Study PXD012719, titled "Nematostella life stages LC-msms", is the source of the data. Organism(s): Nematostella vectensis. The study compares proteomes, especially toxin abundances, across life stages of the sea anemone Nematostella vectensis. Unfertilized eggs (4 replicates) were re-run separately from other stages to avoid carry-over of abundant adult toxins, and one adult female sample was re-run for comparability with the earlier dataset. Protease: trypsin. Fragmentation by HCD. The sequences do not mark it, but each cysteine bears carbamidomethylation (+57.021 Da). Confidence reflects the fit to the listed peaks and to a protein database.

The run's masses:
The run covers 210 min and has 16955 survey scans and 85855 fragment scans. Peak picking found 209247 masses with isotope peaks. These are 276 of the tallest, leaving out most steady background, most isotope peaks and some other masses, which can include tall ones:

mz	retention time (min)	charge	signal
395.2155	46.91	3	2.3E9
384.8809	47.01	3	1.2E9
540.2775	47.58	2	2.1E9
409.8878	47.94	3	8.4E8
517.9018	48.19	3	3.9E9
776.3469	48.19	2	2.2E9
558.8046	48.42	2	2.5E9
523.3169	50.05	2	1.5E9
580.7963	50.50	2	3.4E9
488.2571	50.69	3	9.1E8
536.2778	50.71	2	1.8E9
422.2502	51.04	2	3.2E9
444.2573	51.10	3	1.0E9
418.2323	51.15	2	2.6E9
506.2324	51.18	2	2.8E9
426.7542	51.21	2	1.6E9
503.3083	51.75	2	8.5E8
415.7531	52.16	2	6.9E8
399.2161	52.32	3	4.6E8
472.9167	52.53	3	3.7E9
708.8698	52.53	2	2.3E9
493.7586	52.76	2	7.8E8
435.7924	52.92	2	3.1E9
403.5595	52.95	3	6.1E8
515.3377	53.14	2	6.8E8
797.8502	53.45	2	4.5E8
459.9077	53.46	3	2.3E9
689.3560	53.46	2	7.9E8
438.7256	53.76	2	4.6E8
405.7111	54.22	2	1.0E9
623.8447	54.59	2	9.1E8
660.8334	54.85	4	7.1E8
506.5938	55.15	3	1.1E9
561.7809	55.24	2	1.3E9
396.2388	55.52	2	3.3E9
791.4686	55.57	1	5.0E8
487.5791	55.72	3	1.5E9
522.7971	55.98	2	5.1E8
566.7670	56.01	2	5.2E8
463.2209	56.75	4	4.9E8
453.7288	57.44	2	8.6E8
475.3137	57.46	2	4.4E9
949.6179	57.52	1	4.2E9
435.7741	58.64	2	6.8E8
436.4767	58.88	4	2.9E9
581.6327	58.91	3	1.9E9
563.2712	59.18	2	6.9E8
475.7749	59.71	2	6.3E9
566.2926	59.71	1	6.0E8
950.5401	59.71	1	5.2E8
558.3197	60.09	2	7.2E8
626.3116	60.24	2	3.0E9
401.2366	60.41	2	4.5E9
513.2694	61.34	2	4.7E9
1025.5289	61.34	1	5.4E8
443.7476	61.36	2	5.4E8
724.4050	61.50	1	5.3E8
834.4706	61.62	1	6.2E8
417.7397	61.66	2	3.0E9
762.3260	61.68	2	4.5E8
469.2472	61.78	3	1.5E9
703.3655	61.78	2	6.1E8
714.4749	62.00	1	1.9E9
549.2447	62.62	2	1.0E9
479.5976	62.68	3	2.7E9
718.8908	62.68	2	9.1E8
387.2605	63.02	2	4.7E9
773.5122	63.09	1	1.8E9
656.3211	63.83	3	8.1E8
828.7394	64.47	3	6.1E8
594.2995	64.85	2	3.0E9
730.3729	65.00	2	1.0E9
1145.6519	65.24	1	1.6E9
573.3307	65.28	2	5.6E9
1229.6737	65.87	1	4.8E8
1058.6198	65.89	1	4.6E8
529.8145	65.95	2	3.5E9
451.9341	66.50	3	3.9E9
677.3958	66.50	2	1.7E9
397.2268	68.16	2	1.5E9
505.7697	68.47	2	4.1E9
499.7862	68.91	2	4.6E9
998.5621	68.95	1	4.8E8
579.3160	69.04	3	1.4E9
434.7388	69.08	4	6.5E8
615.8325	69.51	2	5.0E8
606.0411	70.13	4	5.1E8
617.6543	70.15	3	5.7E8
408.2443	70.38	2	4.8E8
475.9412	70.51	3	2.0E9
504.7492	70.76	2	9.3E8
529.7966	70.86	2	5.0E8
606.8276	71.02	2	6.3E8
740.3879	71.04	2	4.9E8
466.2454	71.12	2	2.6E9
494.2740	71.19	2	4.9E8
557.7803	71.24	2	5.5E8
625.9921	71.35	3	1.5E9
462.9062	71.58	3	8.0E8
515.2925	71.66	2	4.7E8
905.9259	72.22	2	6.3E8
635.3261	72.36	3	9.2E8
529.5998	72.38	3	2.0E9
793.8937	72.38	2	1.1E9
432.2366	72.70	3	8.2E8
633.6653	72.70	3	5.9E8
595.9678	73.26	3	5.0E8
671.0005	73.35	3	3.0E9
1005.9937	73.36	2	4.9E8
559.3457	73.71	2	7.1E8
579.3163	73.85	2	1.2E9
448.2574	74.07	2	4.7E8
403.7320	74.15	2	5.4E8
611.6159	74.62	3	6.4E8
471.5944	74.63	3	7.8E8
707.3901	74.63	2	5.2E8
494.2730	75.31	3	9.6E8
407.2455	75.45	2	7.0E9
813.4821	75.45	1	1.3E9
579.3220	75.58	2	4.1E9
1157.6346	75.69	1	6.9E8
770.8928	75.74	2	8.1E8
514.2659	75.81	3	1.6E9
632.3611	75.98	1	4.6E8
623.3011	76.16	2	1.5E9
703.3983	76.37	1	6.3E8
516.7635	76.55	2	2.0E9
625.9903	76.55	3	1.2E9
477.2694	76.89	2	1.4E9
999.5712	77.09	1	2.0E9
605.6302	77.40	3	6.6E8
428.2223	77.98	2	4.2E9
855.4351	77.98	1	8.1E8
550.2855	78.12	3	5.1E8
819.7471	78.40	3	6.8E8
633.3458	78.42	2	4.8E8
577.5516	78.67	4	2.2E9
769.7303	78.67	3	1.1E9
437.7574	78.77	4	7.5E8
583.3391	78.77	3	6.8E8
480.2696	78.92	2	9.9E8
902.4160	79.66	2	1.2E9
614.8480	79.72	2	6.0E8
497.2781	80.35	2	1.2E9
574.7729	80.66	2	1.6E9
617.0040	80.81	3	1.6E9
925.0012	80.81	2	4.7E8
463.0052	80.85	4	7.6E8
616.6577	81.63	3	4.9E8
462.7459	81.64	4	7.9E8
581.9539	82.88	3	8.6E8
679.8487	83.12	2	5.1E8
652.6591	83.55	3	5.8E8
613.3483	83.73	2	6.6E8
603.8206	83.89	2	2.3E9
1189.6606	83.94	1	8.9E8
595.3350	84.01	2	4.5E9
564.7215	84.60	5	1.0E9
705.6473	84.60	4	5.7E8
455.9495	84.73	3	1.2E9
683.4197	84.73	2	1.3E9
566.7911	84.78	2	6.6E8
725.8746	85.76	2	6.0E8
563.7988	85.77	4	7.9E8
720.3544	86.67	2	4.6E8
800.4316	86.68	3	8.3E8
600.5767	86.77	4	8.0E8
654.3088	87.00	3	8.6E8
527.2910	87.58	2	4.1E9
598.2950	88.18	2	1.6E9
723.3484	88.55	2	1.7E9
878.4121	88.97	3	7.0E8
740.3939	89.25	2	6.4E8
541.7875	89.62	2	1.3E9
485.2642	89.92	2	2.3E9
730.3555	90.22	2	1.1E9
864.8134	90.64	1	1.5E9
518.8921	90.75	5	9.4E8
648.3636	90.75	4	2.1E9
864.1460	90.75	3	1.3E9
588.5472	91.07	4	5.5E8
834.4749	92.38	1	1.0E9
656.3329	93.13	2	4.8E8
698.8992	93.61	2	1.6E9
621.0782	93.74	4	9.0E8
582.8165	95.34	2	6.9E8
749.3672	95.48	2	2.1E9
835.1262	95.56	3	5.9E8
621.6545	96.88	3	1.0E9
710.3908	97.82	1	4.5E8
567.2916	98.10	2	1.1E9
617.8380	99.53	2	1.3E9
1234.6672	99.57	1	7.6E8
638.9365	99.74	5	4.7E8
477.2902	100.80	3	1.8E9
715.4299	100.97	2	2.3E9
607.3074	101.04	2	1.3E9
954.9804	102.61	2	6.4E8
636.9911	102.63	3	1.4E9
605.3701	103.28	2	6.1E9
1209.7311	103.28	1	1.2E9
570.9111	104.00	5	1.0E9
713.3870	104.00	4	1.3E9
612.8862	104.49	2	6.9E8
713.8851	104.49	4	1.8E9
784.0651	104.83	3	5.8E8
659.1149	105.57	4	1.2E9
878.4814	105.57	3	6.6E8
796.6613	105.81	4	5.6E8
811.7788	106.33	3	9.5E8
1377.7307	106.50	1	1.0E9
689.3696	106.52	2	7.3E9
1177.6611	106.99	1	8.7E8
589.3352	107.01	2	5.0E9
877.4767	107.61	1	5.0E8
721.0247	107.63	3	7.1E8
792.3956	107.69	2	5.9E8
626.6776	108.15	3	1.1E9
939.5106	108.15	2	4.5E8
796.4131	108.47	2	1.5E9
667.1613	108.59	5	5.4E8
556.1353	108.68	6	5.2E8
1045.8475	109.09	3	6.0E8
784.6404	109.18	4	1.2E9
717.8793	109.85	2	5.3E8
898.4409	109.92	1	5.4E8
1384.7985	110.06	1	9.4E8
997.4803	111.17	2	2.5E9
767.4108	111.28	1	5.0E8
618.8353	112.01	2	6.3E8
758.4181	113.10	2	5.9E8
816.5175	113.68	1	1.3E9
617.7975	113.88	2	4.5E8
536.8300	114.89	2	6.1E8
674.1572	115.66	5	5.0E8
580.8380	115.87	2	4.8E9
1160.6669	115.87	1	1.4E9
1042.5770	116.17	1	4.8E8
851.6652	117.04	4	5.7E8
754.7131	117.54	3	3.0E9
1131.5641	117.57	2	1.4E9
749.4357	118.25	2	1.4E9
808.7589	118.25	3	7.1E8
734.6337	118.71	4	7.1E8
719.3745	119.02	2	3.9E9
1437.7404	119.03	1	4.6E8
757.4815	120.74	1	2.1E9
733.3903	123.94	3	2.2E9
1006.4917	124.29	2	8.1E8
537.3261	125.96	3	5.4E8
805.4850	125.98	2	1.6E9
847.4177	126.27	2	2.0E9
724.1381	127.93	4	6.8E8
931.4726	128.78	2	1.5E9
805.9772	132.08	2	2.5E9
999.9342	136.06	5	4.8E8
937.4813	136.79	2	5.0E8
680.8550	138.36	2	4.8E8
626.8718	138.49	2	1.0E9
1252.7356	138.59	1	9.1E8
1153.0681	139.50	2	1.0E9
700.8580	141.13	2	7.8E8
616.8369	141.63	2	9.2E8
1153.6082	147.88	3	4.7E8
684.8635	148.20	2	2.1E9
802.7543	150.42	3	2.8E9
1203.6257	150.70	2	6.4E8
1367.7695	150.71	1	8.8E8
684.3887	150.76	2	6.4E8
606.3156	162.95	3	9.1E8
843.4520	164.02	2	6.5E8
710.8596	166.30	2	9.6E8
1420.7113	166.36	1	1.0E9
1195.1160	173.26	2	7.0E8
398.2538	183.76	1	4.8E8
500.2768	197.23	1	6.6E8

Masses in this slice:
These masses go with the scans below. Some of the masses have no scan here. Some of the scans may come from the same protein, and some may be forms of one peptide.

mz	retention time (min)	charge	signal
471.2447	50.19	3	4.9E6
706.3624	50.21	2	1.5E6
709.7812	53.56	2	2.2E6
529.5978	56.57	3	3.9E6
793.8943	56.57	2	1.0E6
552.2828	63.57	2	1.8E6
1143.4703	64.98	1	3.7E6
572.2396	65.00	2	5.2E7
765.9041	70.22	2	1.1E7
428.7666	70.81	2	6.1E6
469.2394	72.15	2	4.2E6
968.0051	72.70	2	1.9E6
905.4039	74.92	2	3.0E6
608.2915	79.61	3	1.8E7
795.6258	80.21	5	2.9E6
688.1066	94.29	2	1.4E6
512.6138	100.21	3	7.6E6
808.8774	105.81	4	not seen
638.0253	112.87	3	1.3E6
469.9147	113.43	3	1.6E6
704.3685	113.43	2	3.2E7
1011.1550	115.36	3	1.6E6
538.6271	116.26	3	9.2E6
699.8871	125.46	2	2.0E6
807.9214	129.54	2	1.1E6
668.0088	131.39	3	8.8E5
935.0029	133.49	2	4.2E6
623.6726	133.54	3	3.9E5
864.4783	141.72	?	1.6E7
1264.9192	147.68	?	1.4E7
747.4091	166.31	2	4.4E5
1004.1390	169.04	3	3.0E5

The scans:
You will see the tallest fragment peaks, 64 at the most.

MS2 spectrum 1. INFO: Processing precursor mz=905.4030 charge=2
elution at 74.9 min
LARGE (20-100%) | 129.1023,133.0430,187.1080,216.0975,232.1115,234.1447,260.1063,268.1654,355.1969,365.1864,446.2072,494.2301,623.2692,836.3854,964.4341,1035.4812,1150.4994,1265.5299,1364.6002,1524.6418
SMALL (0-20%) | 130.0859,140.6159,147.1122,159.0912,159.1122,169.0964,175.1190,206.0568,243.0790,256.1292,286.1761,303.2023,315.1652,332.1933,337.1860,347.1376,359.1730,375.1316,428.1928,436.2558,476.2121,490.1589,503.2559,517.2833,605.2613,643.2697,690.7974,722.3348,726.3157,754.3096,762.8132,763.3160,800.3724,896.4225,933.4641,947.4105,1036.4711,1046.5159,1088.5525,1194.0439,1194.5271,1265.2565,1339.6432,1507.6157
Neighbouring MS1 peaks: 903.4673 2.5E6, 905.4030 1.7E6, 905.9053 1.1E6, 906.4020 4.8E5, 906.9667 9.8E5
Ranked matches: {"VSVCVDDAQNVEEMSK": "99%"}
Peak assignments: y1-H2O (129.1023) | y1-NH3 (130.0859) | imm(C(cam)) (133.0430) | y1 (147.1122) | a2 (159.1122) | b2-H2O (169.0964) | b2 (187.1080) | internal VC-CO (232.1115) | y2 (234.1447) | internal VC (260.1063) | b3-H2O (268.1654) | b3 (286.1761) | internal SVC (347.1376) | internal VCV (359.1730) | y3 (365.1864) | internal CVD (375.1316) | b4-H2O (428.1928) | b4 (446.2072) | y4-H2O (476.2121) | internal CVDD (490.1589) | y4 (494.2301) | y5-H2O (605.2613) | y5 (623.2692) | y6 (722.3348) | y13-NH3++ (754.3096) | y13++ (762.8132) | y7 (836.3854) | y8-NH3 (947.4105) | y8 (964.4341) | y9 (1035.4812) | y10 (1150.4994) | y11 (1265.5299) | y12 (1364.6002) | y13-NH3 (1507.6157) | y13 (1524.6418)

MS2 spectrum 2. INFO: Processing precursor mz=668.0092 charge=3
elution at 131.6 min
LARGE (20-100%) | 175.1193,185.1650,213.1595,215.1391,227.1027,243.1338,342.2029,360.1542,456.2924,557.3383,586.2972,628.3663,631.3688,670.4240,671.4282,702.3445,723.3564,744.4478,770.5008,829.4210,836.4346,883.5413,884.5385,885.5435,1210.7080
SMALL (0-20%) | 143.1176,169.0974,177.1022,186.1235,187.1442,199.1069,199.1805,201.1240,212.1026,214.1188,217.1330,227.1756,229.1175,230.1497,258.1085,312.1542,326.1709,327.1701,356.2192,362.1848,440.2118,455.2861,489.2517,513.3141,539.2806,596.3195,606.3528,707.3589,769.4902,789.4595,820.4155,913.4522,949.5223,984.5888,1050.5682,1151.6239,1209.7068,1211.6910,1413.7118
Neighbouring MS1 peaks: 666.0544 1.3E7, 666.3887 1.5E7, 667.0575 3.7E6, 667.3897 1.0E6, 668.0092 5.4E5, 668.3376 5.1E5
Ranked matches: {"DTKPFDFTTLLHTYFR": "99%"}
Peak assignments: y1 (175.1193) | b3-H2O (327.1701) | internal PFD (360.1542) | y5++ (362.1848) | y4 (586.2972) | y11++ (707.3589) | y5 (723.3564) | y13-H2O++ (820.4155) | y13++ (829.4210) | y6 (836.4346) | y7 (949.5223) | y8 (1050.5682) | y9 (1151.6239) | y11 (1413.7118)

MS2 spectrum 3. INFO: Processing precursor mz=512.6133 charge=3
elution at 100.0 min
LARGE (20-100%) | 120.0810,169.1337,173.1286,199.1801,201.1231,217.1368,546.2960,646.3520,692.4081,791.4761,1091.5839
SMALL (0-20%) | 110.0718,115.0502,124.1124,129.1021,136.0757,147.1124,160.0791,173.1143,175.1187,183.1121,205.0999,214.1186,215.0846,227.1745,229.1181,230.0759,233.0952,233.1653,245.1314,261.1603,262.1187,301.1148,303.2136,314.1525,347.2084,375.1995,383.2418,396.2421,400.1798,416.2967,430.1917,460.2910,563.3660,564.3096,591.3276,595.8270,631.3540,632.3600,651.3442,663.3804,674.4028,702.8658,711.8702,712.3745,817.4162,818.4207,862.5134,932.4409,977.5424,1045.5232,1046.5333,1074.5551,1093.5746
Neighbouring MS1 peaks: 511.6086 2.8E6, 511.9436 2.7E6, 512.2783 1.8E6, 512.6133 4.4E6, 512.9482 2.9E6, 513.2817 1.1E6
Ranked matches: {"IMTVNDAVEFLRK": "99%"}
Peak assignments: imm(F) (120.0810) | y1-H2O (129.1021) | y1 (147.1124) | internal TV-CO (173.1286) | internal TV-H2O (183.1121) | internal TV (201.1231) | internal MT-CO (205.0999) | internal VN (214.1186) | internal MT-H2O (215.0846) | a2 (217.1368) | internal VE (229.1181) | internal ND (230.0759) | internal MT (233.0952) | internal FL-CO (233.1653) | b2 (245.1314) | internal FL (261.1603) | internal NDA (301.1148) | y2 (303.2136) | y6++ (396.2421) | internal VNDA (400.1798) | y3 (416.2967) | internal TVND (430.1917) | y9++ (546.2960) | y4 (563.3660) | y10++ (595.8270) | y11++ (646.3520) | y5-H2O (674.4028) | y5 (692.4081) | y12-H2O++ (702.8658) | y12++ (711.8702) | y12++ isotope (712.3745) | y6 (791.4761) | y7 (862.5134) | y8 (977.5424) | y9-NH3 (1074.5551) | y9 (1091.5839)
Looks chimeric with: GGFILLDGETFHVK, 3+, precursor 511.61. Ions: b2 (115.0502) | b3 (262.1187) | b4 (375.1995) | y3 (383.2418) | y5 (631.3540) | y7 (817.4162) | y8 (932.4409) | y9 (1045.5232)

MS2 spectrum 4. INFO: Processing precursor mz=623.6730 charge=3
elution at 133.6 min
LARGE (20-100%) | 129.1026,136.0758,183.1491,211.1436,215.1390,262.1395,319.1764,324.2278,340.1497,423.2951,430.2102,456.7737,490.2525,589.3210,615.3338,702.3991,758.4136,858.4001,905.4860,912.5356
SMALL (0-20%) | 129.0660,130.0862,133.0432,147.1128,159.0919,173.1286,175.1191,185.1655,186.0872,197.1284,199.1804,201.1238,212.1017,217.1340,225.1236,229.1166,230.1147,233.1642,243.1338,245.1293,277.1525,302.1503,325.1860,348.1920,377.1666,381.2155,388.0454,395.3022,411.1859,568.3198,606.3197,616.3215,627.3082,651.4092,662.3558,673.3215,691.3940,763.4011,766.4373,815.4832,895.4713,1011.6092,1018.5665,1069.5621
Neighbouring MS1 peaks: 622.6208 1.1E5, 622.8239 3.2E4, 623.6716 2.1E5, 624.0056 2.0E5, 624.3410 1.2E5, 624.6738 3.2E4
Ranked matches: {"EIDAPFGQVPLLVIDDK": "99%"}
Peak assignments: y1-H2O (129.1026) | y1-NH3 (130.0862) | y1 (147.1128) | a2 (215.1390) | b2-H2O (225.1236) | b2 (243.1338) | y2 (262.1395) | internal PFG (302.1503) | internal PLL (324.2278) | internal QVP (325.1860) | b3-H2O (340.1497) | y3 (377.1666) | b4-H2O (411.1859) | internal VPLL (423.2951) | internal PFGQ (430.2102) | y8++ (456.7737) | y4 (490.2525) | y5 (589.3210) | internal PLLVID (651.4092) | b6 (673.3215) | y6 (702.3991) | y7 (815.4832) | b8 (858.4001) | y8 (912.5356) | y9 (1011.6092)

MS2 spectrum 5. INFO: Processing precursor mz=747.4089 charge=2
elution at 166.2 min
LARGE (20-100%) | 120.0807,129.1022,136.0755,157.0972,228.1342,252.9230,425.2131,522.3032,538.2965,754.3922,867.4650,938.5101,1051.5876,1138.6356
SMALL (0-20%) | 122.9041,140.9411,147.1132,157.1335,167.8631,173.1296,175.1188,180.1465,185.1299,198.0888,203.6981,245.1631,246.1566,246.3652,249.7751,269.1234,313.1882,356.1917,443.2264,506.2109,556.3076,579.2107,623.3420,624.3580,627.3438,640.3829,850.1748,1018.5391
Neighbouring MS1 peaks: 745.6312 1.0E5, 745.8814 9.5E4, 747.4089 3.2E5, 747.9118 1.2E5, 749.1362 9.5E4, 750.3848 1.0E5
Ranked matches: {"[Carbamyl]-LAQSLAIMTYIAR": "90%"}
Peak assignments: a1 (129.1022) | imm(Y) (136.0755) | b1 (157.0972) | internal LA-CO (157.1335) | y1 (175.1188) | internal LA (185.1299) | b2 (228.1342) | y2 (246.1566) | b3 (356.1917) | b4-H2O (425.2131) | b4 (443.2264) | y4 (522.3032) | b5-H2O (538.2965) | b5 (556.3076) | y5 (623.3420) | b6 (627.3438) | y6 (754.3922) | y7 (867.4650) | y8 (938.5101) | y9 (1051.5876) | y10 (1138.6356)

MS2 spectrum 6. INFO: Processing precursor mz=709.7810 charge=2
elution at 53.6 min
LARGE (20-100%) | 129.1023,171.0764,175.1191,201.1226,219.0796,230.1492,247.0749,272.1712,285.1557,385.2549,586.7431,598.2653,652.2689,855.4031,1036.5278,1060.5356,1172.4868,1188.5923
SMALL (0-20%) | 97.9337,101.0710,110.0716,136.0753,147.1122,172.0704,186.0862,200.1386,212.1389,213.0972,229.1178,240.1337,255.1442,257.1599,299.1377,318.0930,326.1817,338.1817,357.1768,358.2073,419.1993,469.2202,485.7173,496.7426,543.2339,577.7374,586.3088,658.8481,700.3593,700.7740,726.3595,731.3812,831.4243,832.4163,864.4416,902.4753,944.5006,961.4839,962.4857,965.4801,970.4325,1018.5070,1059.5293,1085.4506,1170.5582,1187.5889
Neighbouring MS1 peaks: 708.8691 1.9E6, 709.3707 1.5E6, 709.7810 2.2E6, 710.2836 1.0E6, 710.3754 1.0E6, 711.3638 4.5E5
Ranked matches: {"DMSDDEKEMYR": "99%"}
Peak assignments: imm(Y) (136.0753) | y1 (175.1191) | a2 (219.0796) | b2 (247.0749) | internal SDD (318.0930) | y2 (338.1817) | y6-H2O++ (419.1993) | y3 (469.2202) | y7++ (485.7173) | y8++ (543.2339) | y9-H2O++ (577.7374) | y9++ (586.7431) | y4 (598.2653) | y10++ (652.2689) | precursor-H2O++ (700.7740) | y5 (726.3595) | y6 (855.4031) | y7 (970.4325) | y8 (1085.4506) | y9 (1172.4868)
Looks chimeric with: TKQDLTTEDIPR, 2+, precursor 708.87. Ions: b2 (230.1492) | y2 (272.1712) | b3 (358.2073) | y3 (385.2549) | y7 (831.4243) | y8 (944.5006) | y9 (1059.5293) | y10 (1187.5889)

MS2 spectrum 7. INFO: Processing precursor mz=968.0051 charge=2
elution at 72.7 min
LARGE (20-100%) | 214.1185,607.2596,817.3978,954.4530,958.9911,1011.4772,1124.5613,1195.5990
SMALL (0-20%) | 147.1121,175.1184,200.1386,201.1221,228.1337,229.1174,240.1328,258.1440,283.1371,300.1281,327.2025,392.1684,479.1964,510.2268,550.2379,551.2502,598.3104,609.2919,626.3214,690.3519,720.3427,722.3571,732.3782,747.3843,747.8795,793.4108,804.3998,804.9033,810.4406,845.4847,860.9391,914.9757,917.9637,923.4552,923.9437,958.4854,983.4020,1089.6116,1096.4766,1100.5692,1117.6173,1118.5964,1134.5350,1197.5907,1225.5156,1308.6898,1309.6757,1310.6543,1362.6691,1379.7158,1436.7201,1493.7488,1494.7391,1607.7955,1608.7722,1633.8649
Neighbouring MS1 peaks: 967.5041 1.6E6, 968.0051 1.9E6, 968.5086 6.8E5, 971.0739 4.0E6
Ranked matches: {"VNINGGAIALGHPIGASGCR with an M+1 precursor": "99%"}
Peak assignments: y1 (175.1184) | internal NI-CO (200.1386) | b2 (214.1185) | internal NI (228.1337) | internal NGGA (300.1281) | b3 (327.2025) | y3 (392.1684) | y4 (479.1964) | y5 (550.2379) | y12++ (598.3104) | y6 (607.2596) | b7-NH3 (609.2919) | b7 (626.3214) | y14++ (690.3519) | y7 (720.3427) | y16++ (747.3843) | y16++ isotope (747.8795) | b9-NH3 (793.4108) | y17++ (804.3998) | y17++ isotope (804.9033) | b9 (810.4406) | y8 (817.3978) | y18++ (860.9391) | y19++ (917.9637) | y9 (954.4530) | precursor-H2O++ (958.4854) | precursor-NH3++ (958.9911) | y10 (1011.4772) | a12 (1089.6116) | b12-NH3 (1100.5692) | b12 (1117.6173) | y11 (1124.5613) | y12 (1195.5990) | y13 (1308.6898) | y14-NH3 (1362.6691) | y14 (1379.7158) | y15 (1436.7201) | y16 (1493.7488) | y17 (1607.7955)

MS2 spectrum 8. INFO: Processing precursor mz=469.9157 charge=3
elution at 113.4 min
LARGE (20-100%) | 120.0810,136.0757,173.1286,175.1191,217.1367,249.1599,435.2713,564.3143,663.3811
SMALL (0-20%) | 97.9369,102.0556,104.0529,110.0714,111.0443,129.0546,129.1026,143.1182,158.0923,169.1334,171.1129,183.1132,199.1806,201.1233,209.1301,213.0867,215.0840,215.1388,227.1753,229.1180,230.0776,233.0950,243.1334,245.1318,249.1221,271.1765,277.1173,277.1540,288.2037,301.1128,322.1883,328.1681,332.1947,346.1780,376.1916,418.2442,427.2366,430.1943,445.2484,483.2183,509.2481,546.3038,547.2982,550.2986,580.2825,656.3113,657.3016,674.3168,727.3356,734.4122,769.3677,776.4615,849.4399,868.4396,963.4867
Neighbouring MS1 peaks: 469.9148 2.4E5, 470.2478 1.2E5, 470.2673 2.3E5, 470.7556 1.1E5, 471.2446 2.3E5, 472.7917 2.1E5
Relative to scan 3, the neutral mass is about 128.09 Da lighter. Shared peaks include scan 3's b2. Moved by the same mass: scan 3's y2 to 175.1191 (y1 here), y3 to 288.2037 (y2 here), y4 to 435.2713 (y3 here), y5 to 564.3143 (y4 here), y6 to 663.3811 (y5 here).
Ranked matches: {"IMTVNDAVEFLR": "99%"}
Peak assignments: imm(E) (102.0556) | imm(M) (104.0529) | imm(F) (120.0810) | internal AV-CO (143.1182) | y1-NH3 (158.0923) | internal AV (171.1129) | internal TV-CO (173.1286) | y1 (175.1191) | internal TV-H2O (183.1132) | internal TV (201.1233) | internal MT-H2O (215.0840) | a2 (217.1367) | internal VE (229.1180) | internal ND (230.0776) | internal MT (233.0950) | b2 (245.1318) | internal EF-CO (249.1221) | y2-NH3 (271.1765) | internal EF (277.1173) | y2 (288.2037) | internal NDA (301.1128) | b3-H2O (328.1681) | y5++ (332.1947) | b3 (346.1780) | y3-NH3 (418.2442) | b4-H2O (427.2366) | internal TVND (430.1943) | y3 (435.2713) | b4 (445.2484) | y4-H2O (546.3038) | y4 (564.3143) | b6-H2O (656.3113) | y5 (663.3811) | b6 (674.3168) | y6 (734.4122) | y7 (849.4399) | y8 (963.4867)

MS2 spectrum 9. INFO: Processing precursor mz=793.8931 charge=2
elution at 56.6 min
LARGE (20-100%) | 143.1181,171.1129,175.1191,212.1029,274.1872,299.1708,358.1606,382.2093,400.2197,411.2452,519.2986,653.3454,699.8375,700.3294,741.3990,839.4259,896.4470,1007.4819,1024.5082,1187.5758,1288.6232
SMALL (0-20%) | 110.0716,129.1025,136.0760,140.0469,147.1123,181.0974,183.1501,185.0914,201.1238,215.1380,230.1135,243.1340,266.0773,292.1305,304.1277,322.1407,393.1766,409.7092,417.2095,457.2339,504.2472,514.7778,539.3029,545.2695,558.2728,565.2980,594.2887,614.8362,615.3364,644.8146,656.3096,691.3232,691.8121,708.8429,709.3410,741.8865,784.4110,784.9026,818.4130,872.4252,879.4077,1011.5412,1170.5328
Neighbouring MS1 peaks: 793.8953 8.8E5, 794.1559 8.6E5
Ranked matches: {"GIQTYQGWNQHVR": "99%"}
Peak assignments: imm(H) (110.0716) | imm(Y) (136.0760) | a2 (143.1181) | b2 (171.1129) | y1 (175.1191) | internal QT-H2O (212.1029) | internal QT (230.1135) | y2 (274.1872) | internal YQ (292.1305) | b3 (299.1708) | b4-H2O (382.2093) | internal QTY (393.1766) | b4 (400.2197) | y3 (411.2452) | y8-NH3++ (504.2472) | y4 (539.3029) | b5-H2O (545.2695) | y9++ (594.2887) | y10++ (644.8146) | y5 (653.3454) | y11-H2O++ (699.8375) | y11-NH3++ (700.3294) | y11++ (708.8429) | y11++ isotope (709.3410) | y6 (839.4259) | y7 (896.4470) | y8-NH3 (1007.4819) | y8 (1024.5082) | y9-NH3 (1170.5328) | y9 (1187.5758) | y10 (1288.6232)
Looks chimeric with: IEDVTPIPSDSTRR, 2+, precursor 793.41. Ions: b2 (243.1340) | b3 (358.1606) | y4 (519.2986) | b5 (558.2728) | y7 (818.4130)

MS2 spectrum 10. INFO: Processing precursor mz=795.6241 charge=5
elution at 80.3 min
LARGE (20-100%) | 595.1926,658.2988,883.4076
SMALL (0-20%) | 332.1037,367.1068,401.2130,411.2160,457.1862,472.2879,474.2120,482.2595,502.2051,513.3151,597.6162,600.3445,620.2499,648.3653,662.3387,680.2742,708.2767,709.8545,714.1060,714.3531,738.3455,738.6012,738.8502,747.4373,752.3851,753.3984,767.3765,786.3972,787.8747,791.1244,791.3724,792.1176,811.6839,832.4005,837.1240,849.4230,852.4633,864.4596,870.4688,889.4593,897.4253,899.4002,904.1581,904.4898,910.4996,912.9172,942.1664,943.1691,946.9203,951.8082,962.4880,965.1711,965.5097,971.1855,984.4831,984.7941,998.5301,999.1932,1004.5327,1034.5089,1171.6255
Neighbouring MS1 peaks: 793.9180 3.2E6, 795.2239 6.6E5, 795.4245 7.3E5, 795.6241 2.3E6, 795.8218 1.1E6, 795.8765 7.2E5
Ranked matches: {"QGHQIDGLIVSNTTITRPSTLQSPNKTEQGGLSGAPLR with an M+2 precursor": "50%"}
Peak assignments: y5 (513.3151) | y6 (600.3445) | y13-H2O++ (648.3653) | b8-NH3 (832.4005) | b8 (849.4230) | y17++ (870.4688) | y26+++ (904.1581) | y26+++ isotope (904.4898) | y27+++ (942.1664) | b9 (962.4880) | y28+++ (971.1855)

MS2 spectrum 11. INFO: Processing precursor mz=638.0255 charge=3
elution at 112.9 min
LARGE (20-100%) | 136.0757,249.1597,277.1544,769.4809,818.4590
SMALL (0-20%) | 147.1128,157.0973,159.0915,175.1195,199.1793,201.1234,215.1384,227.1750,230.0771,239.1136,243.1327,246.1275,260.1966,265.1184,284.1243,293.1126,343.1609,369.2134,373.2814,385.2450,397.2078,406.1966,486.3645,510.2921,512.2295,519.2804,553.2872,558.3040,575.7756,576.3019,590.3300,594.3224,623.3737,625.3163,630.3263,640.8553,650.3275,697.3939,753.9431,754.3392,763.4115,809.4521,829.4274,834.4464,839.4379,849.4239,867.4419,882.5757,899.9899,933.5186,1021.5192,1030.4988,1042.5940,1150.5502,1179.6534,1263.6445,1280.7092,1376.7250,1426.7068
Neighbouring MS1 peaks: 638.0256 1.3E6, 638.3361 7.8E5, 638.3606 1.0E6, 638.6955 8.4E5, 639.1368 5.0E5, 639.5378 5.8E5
Ranked matches: {"LYELLTHCIPADIIIK": "99%"}
Peak assignments: imm(Y) (136.0757) | y1 (147.1128) | internal LL-CO (199.1793) | internal LT (215.1384) | internal LL (227.1750) | internal TH (239.1136) | internal EL (243.1327) | a2 (249.1597) | y2 (260.1966) | internal YE-CO (265.1184) | b2 (277.1544) | internal PAD (284.1243) | internal YE (293.1126) | y3 (373.2814) | y7++ (385.2450) | internal IPAD (397.2078) | b3 (406.1966) | y4 (486.3645) | internal PADII (510.2921) | internal LTHC (512.2295) | b4 (519.2804) | y10++ (590.3300) | internal PADIII (623.3737) | y11++ (640.8553) | y12++ (697.3939) | y13++ (753.9431) | y7 (769.4809) | y14-H2O++ (809.4521) | y14++ (818.4590) | y15++ (899.9899) | b8 (1030.4988) | y9 (1042.5940) | y10 (1179.6534) | y11 (1280.7092) | b12 (1426.7068)

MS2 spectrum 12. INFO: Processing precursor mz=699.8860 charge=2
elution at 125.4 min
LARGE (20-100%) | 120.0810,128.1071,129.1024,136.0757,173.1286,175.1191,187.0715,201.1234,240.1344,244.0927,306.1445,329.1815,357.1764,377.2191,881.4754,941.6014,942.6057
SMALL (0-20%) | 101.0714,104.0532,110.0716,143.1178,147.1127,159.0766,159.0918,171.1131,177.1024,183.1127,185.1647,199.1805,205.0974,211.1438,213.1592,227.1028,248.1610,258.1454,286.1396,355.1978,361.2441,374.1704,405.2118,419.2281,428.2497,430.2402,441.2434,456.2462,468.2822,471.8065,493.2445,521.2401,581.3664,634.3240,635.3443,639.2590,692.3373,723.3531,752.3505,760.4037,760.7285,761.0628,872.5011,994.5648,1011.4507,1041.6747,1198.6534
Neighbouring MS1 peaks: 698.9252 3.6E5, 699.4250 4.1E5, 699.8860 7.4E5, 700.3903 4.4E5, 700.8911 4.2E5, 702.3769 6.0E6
Ranked matches: {"VTGFLPEFFITK": "99%"}
Peak assignments: imm(F) (120.0810) | y1-H2O (129.1024) | y1 (147.1127) | a2 (173.1286) | b2-H2O (183.1127) | b2 (201.1234) | b3-H2O (240.1344) | y2 (248.1610) | b3 (258.1454) | internal TGF (306.1445) | y3 (361.2441) | internal PEF (374.1704) | a4 (377.2191) | b4 (405.2118) | internal TGFL (419.2281) | y7++ (441.2434) | internal PEFF (521.2401) | internal PEFFI (634.3240) | y7 (881.4754) | y8 (994.5648) | y10 (1198.6534)

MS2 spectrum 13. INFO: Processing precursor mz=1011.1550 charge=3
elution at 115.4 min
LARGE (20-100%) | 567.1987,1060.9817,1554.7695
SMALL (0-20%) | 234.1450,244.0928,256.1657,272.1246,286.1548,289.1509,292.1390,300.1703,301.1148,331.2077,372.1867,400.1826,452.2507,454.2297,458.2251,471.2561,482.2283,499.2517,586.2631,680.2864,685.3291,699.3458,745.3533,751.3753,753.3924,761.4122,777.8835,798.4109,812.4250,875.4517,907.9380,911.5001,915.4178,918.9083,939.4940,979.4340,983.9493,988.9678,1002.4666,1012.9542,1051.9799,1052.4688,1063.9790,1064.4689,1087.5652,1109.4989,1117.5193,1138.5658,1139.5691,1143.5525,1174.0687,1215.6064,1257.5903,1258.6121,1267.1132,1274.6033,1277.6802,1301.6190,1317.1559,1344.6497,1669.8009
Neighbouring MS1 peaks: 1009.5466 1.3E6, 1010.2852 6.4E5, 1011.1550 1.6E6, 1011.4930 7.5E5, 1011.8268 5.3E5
Ranked matches: {"VGDQVWLIPGHCDPTVNMHNWMLGVR": "99%"}
Peak assignments: internal DQ (244.0928) | b3 (272.1246) | internal VW (286.1548) | internal PGH (292.1390) | internal WL (300.1703) | internal GDQ (301.1148) | y3 (331.2077) | a4 (372.1867) | b4 (400.1826) | a5 (471.2561) | b5-NH3 (482.2283) | b5 (499.2517) | internal PGHCD (567.1987) | b6 (685.3291) | y6 (761.4122) | y13++ (777.8835) | b7 (798.4109) | y7 (875.4517) | b8 (911.5001) | y15++ (915.4178) | y16++ (983.9493) | y18-H2O++ (1051.9799) | y18-NH3++ (1052.4688) | y18++ (1060.9817) | y19++ (1117.5193) | y9 (1143.5525) | y20++ (1174.0687) | y10 (1257.5903) | y21-NH3++ (1258.6121) | y21++ (1267.1132) | b12-H2O (1344.6497) | y13 (1554.7695) | y14 (1669.8009)

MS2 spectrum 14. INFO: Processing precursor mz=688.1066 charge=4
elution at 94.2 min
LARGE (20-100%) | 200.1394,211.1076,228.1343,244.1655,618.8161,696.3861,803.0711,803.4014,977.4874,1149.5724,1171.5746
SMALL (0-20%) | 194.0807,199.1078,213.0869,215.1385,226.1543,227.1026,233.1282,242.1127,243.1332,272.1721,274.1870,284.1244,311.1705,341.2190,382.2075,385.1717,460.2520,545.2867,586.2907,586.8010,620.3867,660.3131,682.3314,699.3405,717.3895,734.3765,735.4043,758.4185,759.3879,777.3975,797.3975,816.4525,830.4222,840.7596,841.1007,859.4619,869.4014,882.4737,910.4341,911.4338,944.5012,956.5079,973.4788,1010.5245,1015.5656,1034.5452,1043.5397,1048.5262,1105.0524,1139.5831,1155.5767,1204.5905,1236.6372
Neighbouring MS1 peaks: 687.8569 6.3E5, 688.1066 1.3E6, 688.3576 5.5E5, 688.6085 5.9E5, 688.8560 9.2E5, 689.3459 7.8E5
Ranked matches: {"VQIPTGEFRPVTGEPEGAFDFTKPK with an M+2 precursor": "90%"}
Peak assignments: internal PT (199.1078) | a2 (200.1394) | b2-NH3 (211.1076) | y2-H2O (226.1543) | internal EP (227.1026) | b2 (228.1343) | y2 (244.1655) | internal GEP (284.1244) | b3 (341.2190) | internal PTGE (385.1717) | y11++ (618.8161) | y5 (620.3867) | y6-H2O (717.3895) | y6 (735.4043) | y22+++ (803.0711) | y15-NH3++ (803.4014) | y23+++ (840.7596) | y23+++ isotope (841.1007) | y7 (882.4737) | y9 (1010.5245) | y20++ (1105.0524) | y10 (1139.5831) | y21++ (1155.5767) | y11 (1236.6372)

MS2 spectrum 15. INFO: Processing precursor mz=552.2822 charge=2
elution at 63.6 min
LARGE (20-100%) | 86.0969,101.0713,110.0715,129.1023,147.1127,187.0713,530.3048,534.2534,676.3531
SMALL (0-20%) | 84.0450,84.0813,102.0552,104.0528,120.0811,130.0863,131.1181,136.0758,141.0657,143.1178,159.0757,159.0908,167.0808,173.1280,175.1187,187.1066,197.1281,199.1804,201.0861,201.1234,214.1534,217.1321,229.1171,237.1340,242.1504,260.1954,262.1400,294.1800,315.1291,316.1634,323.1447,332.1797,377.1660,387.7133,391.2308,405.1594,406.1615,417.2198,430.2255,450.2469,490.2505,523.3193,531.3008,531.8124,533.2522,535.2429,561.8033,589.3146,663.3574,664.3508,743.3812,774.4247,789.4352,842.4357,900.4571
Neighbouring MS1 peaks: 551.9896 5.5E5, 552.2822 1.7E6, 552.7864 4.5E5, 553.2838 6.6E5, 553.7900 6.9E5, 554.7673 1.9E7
Ranked matches: {"GEQLSVLDDK": "99%"}
Peak assignments: imm(E-H2O) (84.0450) | imm(K-NH3) (84.0813) | imm(L/I) (86.0969) | imm(Q) (101.0713) | imm(E) (102.0552) | y1-H2O (129.1023) | y1-NH3 (130.0863) | y1 (147.1127) | a2 (159.0757) | b2 (187.0713) | y2 (262.1400) | b3 (315.1291) | y3 (377.1660) | y8-H2O++ (450.2469) | y4 (490.2505) | y5 (589.3146) | y6 (676.3531) | y7 (789.4352)

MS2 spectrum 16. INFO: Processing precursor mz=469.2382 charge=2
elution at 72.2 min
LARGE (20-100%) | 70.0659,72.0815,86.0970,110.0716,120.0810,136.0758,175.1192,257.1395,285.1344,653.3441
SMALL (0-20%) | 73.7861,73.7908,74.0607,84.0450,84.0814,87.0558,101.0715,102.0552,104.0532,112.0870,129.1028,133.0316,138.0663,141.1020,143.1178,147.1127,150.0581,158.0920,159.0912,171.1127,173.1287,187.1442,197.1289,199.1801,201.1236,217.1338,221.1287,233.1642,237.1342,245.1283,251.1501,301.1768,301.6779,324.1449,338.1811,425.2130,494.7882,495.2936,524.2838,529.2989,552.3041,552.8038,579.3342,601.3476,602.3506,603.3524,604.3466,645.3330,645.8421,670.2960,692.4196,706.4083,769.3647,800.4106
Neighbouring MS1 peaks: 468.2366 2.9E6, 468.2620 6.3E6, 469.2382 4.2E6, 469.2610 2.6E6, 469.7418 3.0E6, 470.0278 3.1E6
Ranked matches: {"HFSLFMR": "90%"}
Peak assignments: imm(L/I) (86.0970) | imm(M) (104.0532) | imm(H) (110.0716) | imm(R-NH3) (112.0870) | imm(F) (120.0810) | y1-NH3 (158.0920) | internal SL-CO (173.1287) | y1 (175.1192) | internal SL (201.1236) | a2 (257.1395) | b2 (285.1344) | y5 (653.3441) | y6 (800.4106)

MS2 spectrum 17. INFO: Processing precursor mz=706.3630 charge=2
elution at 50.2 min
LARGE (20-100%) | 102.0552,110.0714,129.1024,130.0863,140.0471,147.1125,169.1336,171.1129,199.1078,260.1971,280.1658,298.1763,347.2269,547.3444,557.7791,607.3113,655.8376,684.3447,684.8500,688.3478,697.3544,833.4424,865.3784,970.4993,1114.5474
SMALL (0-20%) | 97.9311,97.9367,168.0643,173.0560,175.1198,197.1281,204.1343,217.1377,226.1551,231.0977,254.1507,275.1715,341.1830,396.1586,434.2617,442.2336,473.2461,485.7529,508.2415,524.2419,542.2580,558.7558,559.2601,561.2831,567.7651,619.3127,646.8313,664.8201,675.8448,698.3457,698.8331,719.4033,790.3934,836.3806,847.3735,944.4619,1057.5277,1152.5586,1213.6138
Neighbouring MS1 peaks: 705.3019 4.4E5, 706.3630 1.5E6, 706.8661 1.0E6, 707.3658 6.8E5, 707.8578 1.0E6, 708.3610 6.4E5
Ranked matches: {"TPVGSHNGDLSSLK": "99%"}
Peak assignments: imm(H) (110.0714) | y1-H2O (129.1024) | y1-NH3 (130.0863) | y1 (147.1125) | internal PV-CO (169.1336) | a2 (171.1129) | internal GD (173.0560) | internal PV (197.1281) | b2 (199.1078) | internal PVG (254.1507) | y2 (260.1971) | b3-H2O (280.1658) | b3 (298.1763) | internal PVGS (341.1830) | y3 (347.2269) | y4 (434.2617) | b5 (442.2336) | y9++ (485.7529) | b11-H2O++ (524.2419) | y5 (547.3444) | y11++ (557.7791) | b6-H2O (561.2831) | b12-H2O++ (567.7651) | y12++ (607.3113) | y13-H2O++ (646.8313) | y13++ (655.8376) | precursor-H2O++ (697.3544) | y7 (719.4033) | y8 (833.4424) | b9-H2O (847.3735) | b9 (865.3784) | y9 (970.4993) | y10 (1057.5277) | y11 (1114.5474) | y12 (1213.6138)

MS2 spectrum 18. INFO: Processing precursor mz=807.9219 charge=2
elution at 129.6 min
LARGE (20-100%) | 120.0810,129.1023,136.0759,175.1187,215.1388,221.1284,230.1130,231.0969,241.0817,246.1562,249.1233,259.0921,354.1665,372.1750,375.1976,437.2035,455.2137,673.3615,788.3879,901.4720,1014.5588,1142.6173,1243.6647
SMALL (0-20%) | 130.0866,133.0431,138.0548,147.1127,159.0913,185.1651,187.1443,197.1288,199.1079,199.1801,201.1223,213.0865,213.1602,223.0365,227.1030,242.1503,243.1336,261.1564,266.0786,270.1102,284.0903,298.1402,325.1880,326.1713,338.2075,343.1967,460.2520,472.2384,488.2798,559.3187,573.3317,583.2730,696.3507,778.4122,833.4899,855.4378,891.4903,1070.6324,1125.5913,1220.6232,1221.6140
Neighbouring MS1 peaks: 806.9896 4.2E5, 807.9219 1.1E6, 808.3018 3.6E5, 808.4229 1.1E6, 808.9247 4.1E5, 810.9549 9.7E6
Ranked matches: {"EELTQLIDNALEAR": "99%"}
Peak assignments: y1 (175.1187) | internal LT-CO (187.1443) | internal LT-H2O (197.1288) | internal LT (215.1388) | internal TQ (230.1130) | a2 (231.0969) | b2-H2O (241.0817) | internal QL (242.1503) | internal EL (243.1336) | y2 (246.1562) | b2 (259.0921) | internal LTQ-H2O (325.1880) | internal LTQ (343.1967) | b3-H2O (354.1665) | b3 (372.1750) | y3 (375.1976) | b4-H2O (455.2137) | internal ELTQ (472.2384) | y4 (488.2798) | y5 (559.3187) | b5-H2O (583.2730) | y6 (673.3615) | b6-H2O (696.3507) | y7 (788.3879) | y8 (901.4720) | y9 (1014.5588) | y10-NH3 (1125.5913) | y10 (1142.6173) | y11 (1243.6647)

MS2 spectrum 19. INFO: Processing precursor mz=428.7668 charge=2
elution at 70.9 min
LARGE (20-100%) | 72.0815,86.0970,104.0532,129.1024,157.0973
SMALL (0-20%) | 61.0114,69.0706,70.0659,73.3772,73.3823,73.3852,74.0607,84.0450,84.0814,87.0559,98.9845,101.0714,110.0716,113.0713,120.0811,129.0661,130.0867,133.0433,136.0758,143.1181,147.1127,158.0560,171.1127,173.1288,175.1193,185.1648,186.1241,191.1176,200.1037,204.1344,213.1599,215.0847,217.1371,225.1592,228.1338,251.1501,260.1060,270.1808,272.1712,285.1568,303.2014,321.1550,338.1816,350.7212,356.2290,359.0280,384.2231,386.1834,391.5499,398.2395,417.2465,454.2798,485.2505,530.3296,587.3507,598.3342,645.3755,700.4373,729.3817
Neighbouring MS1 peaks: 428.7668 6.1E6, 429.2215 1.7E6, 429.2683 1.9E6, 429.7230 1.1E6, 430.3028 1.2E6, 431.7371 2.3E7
Ranked matches: {"GVLGINVGK": "99%"}
Peak assignments: imm(V) (72.0815) | imm(K-NH3) (84.0814) | imm(L/I) (86.0970) | imm(N) (87.0559) | a2 (129.1024) | y1-NH3 (130.0867) | internal LG-CO (143.1181) | y1 (147.1127) | b2 (157.0973) | internal LG (171.1127) | internal VL-CO (185.1648) | y2-H2O (186.1241) | y2 (204.1344) | internal VL (213.1599) | internal IN (228.1338) | b3 (270.1808) | internal GIN (285.1568) | y3 (303.2014) | y7++ (350.7212) | internal GINV (384.2231) | internal LGIN (398.2395) | y4 (417.2465) | y5 (530.3296) | y6 (587.3507) | y7 (700.4373)

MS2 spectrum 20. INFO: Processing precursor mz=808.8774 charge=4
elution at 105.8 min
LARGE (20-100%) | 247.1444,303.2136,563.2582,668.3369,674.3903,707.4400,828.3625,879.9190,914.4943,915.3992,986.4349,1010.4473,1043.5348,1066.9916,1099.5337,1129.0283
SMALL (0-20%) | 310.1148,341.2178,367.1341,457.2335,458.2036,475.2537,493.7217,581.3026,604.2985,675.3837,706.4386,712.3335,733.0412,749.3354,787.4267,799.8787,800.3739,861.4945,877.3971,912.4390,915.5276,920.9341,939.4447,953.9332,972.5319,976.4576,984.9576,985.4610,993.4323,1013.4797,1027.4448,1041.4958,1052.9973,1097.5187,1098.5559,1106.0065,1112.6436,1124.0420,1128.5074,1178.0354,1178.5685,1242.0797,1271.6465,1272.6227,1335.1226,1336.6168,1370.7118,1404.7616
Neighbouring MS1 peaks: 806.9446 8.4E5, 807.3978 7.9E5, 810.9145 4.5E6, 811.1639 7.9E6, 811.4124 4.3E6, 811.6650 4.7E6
Ranked matches: {"GHDGPVWQVSWSHPMFGNLLASCSYDRK with an M+1 precursor": "99%"}
Peak assignments: y2 (303.2136) | b3 (310.1148) | internal NLL (341.2178) | b4 (367.1341) | y7++ (458.2036) | y8++ (493.7217) | b6 (563.2582) | y4 (581.3026) | y5 (668.3369) | b7 (749.3354) | y6 (828.3625) | b8 (877.3971) | y15++ (879.9190) | y7 (915.3992) | y16-H2O++ (939.4447) | b9 (976.4576) | y8 (986.4349) | b18++ (1010.4473) | b19++ (1066.9916) | y19++ (1128.5074) | y21++ (1242.0797) | y22++ (1335.1226) | b12 (1336.6168)

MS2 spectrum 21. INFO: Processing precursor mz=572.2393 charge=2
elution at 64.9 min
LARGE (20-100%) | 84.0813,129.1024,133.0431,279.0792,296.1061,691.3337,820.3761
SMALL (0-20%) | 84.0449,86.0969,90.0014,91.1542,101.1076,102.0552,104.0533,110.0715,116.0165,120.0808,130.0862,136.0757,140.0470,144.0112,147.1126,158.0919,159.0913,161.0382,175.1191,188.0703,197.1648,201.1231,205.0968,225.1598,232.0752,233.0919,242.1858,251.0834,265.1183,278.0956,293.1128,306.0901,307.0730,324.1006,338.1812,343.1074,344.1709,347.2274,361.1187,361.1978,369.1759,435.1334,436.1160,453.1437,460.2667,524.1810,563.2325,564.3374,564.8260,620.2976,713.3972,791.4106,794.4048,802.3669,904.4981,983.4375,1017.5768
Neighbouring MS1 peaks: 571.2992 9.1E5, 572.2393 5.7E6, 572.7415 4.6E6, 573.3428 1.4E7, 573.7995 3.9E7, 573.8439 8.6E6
Ranked matches: {"CYEACVWR": "99%"}
Peak assignments: imm(E-H2O) (84.0449) | imm(E) (102.0552) | a1 (133.0431) | imm(Y) (136.0757) | y1-NH3 (158.0919) | imm(W) (159.0913) | y1 (175.1191) | internal AC (232.0752) | internal YE-CO (265.1183) | internal YE (293.1128) | a2 (296.1061) | b2-H2O (306.0901) | b2 (324.1006) | internal EAC-H2O (343.1074) | y2-NH3 (344.1709) | internal EAC (361.1187) | y2 (361.1978) | b3-H2O (435.1334) | b3 (453.1437) | y3 (460.2667) | b4 (524.1810) | precursor-H2O++ (563.2325) | y4 (620.2976) | y5 (691.3337) | y6-H2O (802.3669) | y6 (820.3761) | y7 (983.4375)

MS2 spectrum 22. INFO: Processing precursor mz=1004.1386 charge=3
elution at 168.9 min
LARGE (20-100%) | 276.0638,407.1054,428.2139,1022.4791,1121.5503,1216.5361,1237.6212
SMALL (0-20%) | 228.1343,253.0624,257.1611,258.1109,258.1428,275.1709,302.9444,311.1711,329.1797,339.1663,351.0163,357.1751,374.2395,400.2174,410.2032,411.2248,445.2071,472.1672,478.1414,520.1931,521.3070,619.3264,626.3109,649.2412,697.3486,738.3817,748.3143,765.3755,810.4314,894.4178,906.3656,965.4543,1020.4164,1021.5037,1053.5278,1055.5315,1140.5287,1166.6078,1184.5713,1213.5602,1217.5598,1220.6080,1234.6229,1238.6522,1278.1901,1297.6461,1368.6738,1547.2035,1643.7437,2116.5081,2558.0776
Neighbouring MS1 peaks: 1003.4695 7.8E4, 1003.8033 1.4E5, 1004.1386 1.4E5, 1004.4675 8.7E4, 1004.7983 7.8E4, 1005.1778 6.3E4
Ranked matches: {"EGGLAPVNSLDIAMCDMIVGAEEDFVQK with an M+2 precursor": "99%"}
Peak assignments: internal VQ (228.1343) | y2-H2O (257.1611) | y2-NH3 (258.1428) | y2 (275.1709) | internal CD (276.0638) | internal PVN (311.1711) | a4 (329.1797) | b4-H2O (339.1663) | b4 (357.1751) | y3 (374.2395) | a5 (400.2174) | internal MCD (407.1054) | b5-H2O (410.2032) | b5 (428.2139) | internal AMCD (478.1414) | y4 (521.3070) | internal PVNSLD (626.3109) | b8 (738.3817) | y6 (765.3755) | y7 (894.4178) | y8 (965.4543) | y9 (1022.4791) | b11 (1053.5278) | y10 (1121.5503) | b12 (1166.6078) | b13-NH3 (1220.6080) | y11 (1234.6229) | b13 (1237.6212) | b14 (1368.6738) | b16 (1643.7437)

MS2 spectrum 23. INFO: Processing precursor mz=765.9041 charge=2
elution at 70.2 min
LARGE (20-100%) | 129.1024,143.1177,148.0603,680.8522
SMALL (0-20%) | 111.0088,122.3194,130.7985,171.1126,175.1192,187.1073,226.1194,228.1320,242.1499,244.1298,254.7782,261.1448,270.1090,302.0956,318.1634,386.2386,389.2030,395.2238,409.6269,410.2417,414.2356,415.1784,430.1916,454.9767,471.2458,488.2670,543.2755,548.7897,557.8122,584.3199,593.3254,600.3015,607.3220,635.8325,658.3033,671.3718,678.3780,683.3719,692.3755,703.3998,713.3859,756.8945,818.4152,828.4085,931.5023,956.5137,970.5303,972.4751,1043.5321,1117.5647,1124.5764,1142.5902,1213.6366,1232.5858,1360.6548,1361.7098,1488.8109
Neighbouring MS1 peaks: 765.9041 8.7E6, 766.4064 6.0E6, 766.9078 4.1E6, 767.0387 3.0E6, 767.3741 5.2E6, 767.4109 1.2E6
Ranked matches: {"GIKDEGLDKSVAGLE": "75%"}
Peak assignments: a2 (143.1177) | y1 (148.0603) | b2 (171.1126) | internal SV (187.1073) | internal VAG (228.1320) | internal AGL (242.1499) | internal KD (244.1298) | y2 (261.1448) | internal DEG (302.0956) | y3 (318.1634) | a4 (386.2386) | y4 (389.2030) | b4 (414.2356) | internal DEGL (415.1784) | internal KDEG (430.1916) | y5 (488.2670) | b5 (543.2755) | b6 (600.3015) | b12++ (607.3220) | b13++ (635.8325) | y13++ (680.8522) | b14-H2O++ (683.3719) | b14++ (692.3755) | y7 (703.3998) | b7 (713.3859) | precursor-H2O++ (756.8945) | y8 (818.4152) | b8 (828.4085) | y9 (931.5023) | b9 (956.5137) | y10-H2O (970.5303) | b10 (1043.5321) | y11 (1117.5647) | b11-H2O (1124.5764) | b11 (1142.5902) | b12 (1213.6366) | y12 (1232.5858)

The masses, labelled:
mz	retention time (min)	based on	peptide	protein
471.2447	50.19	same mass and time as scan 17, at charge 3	TPVGSHNGDLSSLK	Acetyl-CoA acetyltransferase, cytosolic (A7SD67)
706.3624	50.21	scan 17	TPVGSHNGDLSSLK	Acetyl-CoA acetyltransferase, cytosolic (A7SD67)
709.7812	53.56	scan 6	DMSDDEKEMYR	HMG box domain-containing protein (A7RP25)
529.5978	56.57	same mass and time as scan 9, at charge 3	GIQTYQGWNQHVR	D-serine dehydratase-like domain-containing protein (A7SRW6)
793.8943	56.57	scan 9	GIQTYQGWNQHVR	D-serine dehydratase-like domain-containing protein (A7SRW6)
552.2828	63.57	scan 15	GEQLSVLDDK	Vesicle-trafficking protein SEC22b (A7S1V0)
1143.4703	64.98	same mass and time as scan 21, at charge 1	CYEACVWR	Uncharacterized protein (A7T626)
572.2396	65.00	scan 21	CYEACVWR	Uncharacterized protein (A7T626)
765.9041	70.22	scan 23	GIKDEGLDKSVAGLE (uncertain)	-
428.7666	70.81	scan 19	GVLGINVGK	Dihydroorotate dehydrogenase (quinone), mitochondrial (A7SLG1)
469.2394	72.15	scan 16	HFSLFMR	HMG box domain-containing protein (A7RP25)
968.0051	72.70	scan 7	VNINGGAIALGHPIGASGCR with an M+1 precursor	Acetyl-CoA acetyltransferase, cytosolic (A7SD67)
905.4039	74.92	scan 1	VSVCVDDAQNVEEMSK	D-serine dehydratase-like domain-containing protein (A7SRW6)
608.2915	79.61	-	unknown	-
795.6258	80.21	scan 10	QGHQIDGLIVSNTTITRPSTLQSPNKTEQGGLSGAPLR with an M+2 precursor (uncertain)	Dihydroorotate dehydrogenase (quinone), mitochondrial (A7SLG1), if the peptide is right
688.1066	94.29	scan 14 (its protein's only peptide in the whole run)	VQIPTGEFRPVTGEPEGAFDFTKPK with an M+2 precursor	Aldose 1-epimerase (A7SDT3) (rests on one peptide)
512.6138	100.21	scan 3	IMTVNDAVEFLRK	Acyl carrier protein (A7RJH5)
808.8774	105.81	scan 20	GHDGPVWQVSWSHPMFGNLLASCSYDRK with an M+1 precursor	Protein SEC13 homolog (A7S9W6)
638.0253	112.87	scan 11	LYELLTHCIPADIIIK	Replication factor C subunit 3 (A7S695)
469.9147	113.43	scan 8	IMTVNDAVEFLR	Acyl carrier protein (A7RJH5)
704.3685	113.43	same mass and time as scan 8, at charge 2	IMTVNDAVEFLR	Acyl carrier protein (A7RJH5)
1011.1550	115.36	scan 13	VGDQVWLIPGHCDPTVNMHNWMLGVR	D-serine dehydratase-like domain-containing protein (A7SRW6)
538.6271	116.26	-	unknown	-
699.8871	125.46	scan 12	VTGFLPEFFITK	a variant or close relative of Cytokinin riboside 5'-monophosphate phosphoribohydrolase (A7RUM8)
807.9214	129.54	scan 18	EELTQLIDNALEAR	Dihydroorotate dehydrogenase (quinone), mitochondrial (A7SLG1)
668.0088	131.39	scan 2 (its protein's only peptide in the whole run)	DTKPFDFTTLLHTYFR	Galactose mutarotase (A7SVG9) (rests on one peptide)
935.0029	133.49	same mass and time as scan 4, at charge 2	EIDAPFGQVPLLVIDDK	Glutathione transferase (A7RMA1)
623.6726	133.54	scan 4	EIDAPFGQVPLLVIDDK	Glutathione transferase (A7RMA1)
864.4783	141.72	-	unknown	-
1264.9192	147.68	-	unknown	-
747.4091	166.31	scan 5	[Carbamyl]-LAQSLAIMTYIAR	Glutathione transferase (A7RMA1)
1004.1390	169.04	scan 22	EGGLAPVNSLDIAMCDMIVGAEEDFVQK with an M+2 precursor	Glutathione transferase (A7RMA1)

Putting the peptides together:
- Scans 1, 9 and 13: 3 peptides of D-serine dehydratase-like domain-containing protein (NEMVEDRAFT_v1g216488, A7SRW6). These scans cover residues 54-69, 116-128 and 247-272 of its 289 residues.
- Scans 3 and 8: 2 peptides of Acyl carrier protein (NEMVEDRAFT_v1g236403, A7RJH5). These scans cover residues 132-144 of its 149 residues.
- Scans 4, 5 and 22: 3 peptides of Glutathione transferase (NEMVEDRAFT_v1g179696, A7RMA1). These scans cover residues 45-61 and 64-104 of its 208 residues.
- Scans 6 and 16: 2 peptides of HMG box domain-containing protein (NEMVEDRAFT_v1g88472, A7RP25). These scans cover residues 18-24 and 152-162 of its 186 residues.
- Scans 7 and 17: 2 peptides of Acetyl-CoA acetyltransferase, cytosolic (NEMVEDRAFT_v1g169195, A7SD67). These scans cover residues 18-31 and 344-363 of its 399 residues.
- Scans 18 and 19: 2 peptides of Dihydroorotate dehydrogenase (quinone), mitochondrial (NEMVEDRAFT_v1g171857, A7SLG1). These scans cover residues 174-182 and 226-239 of its 397 residues. Scan 10 may belong here too.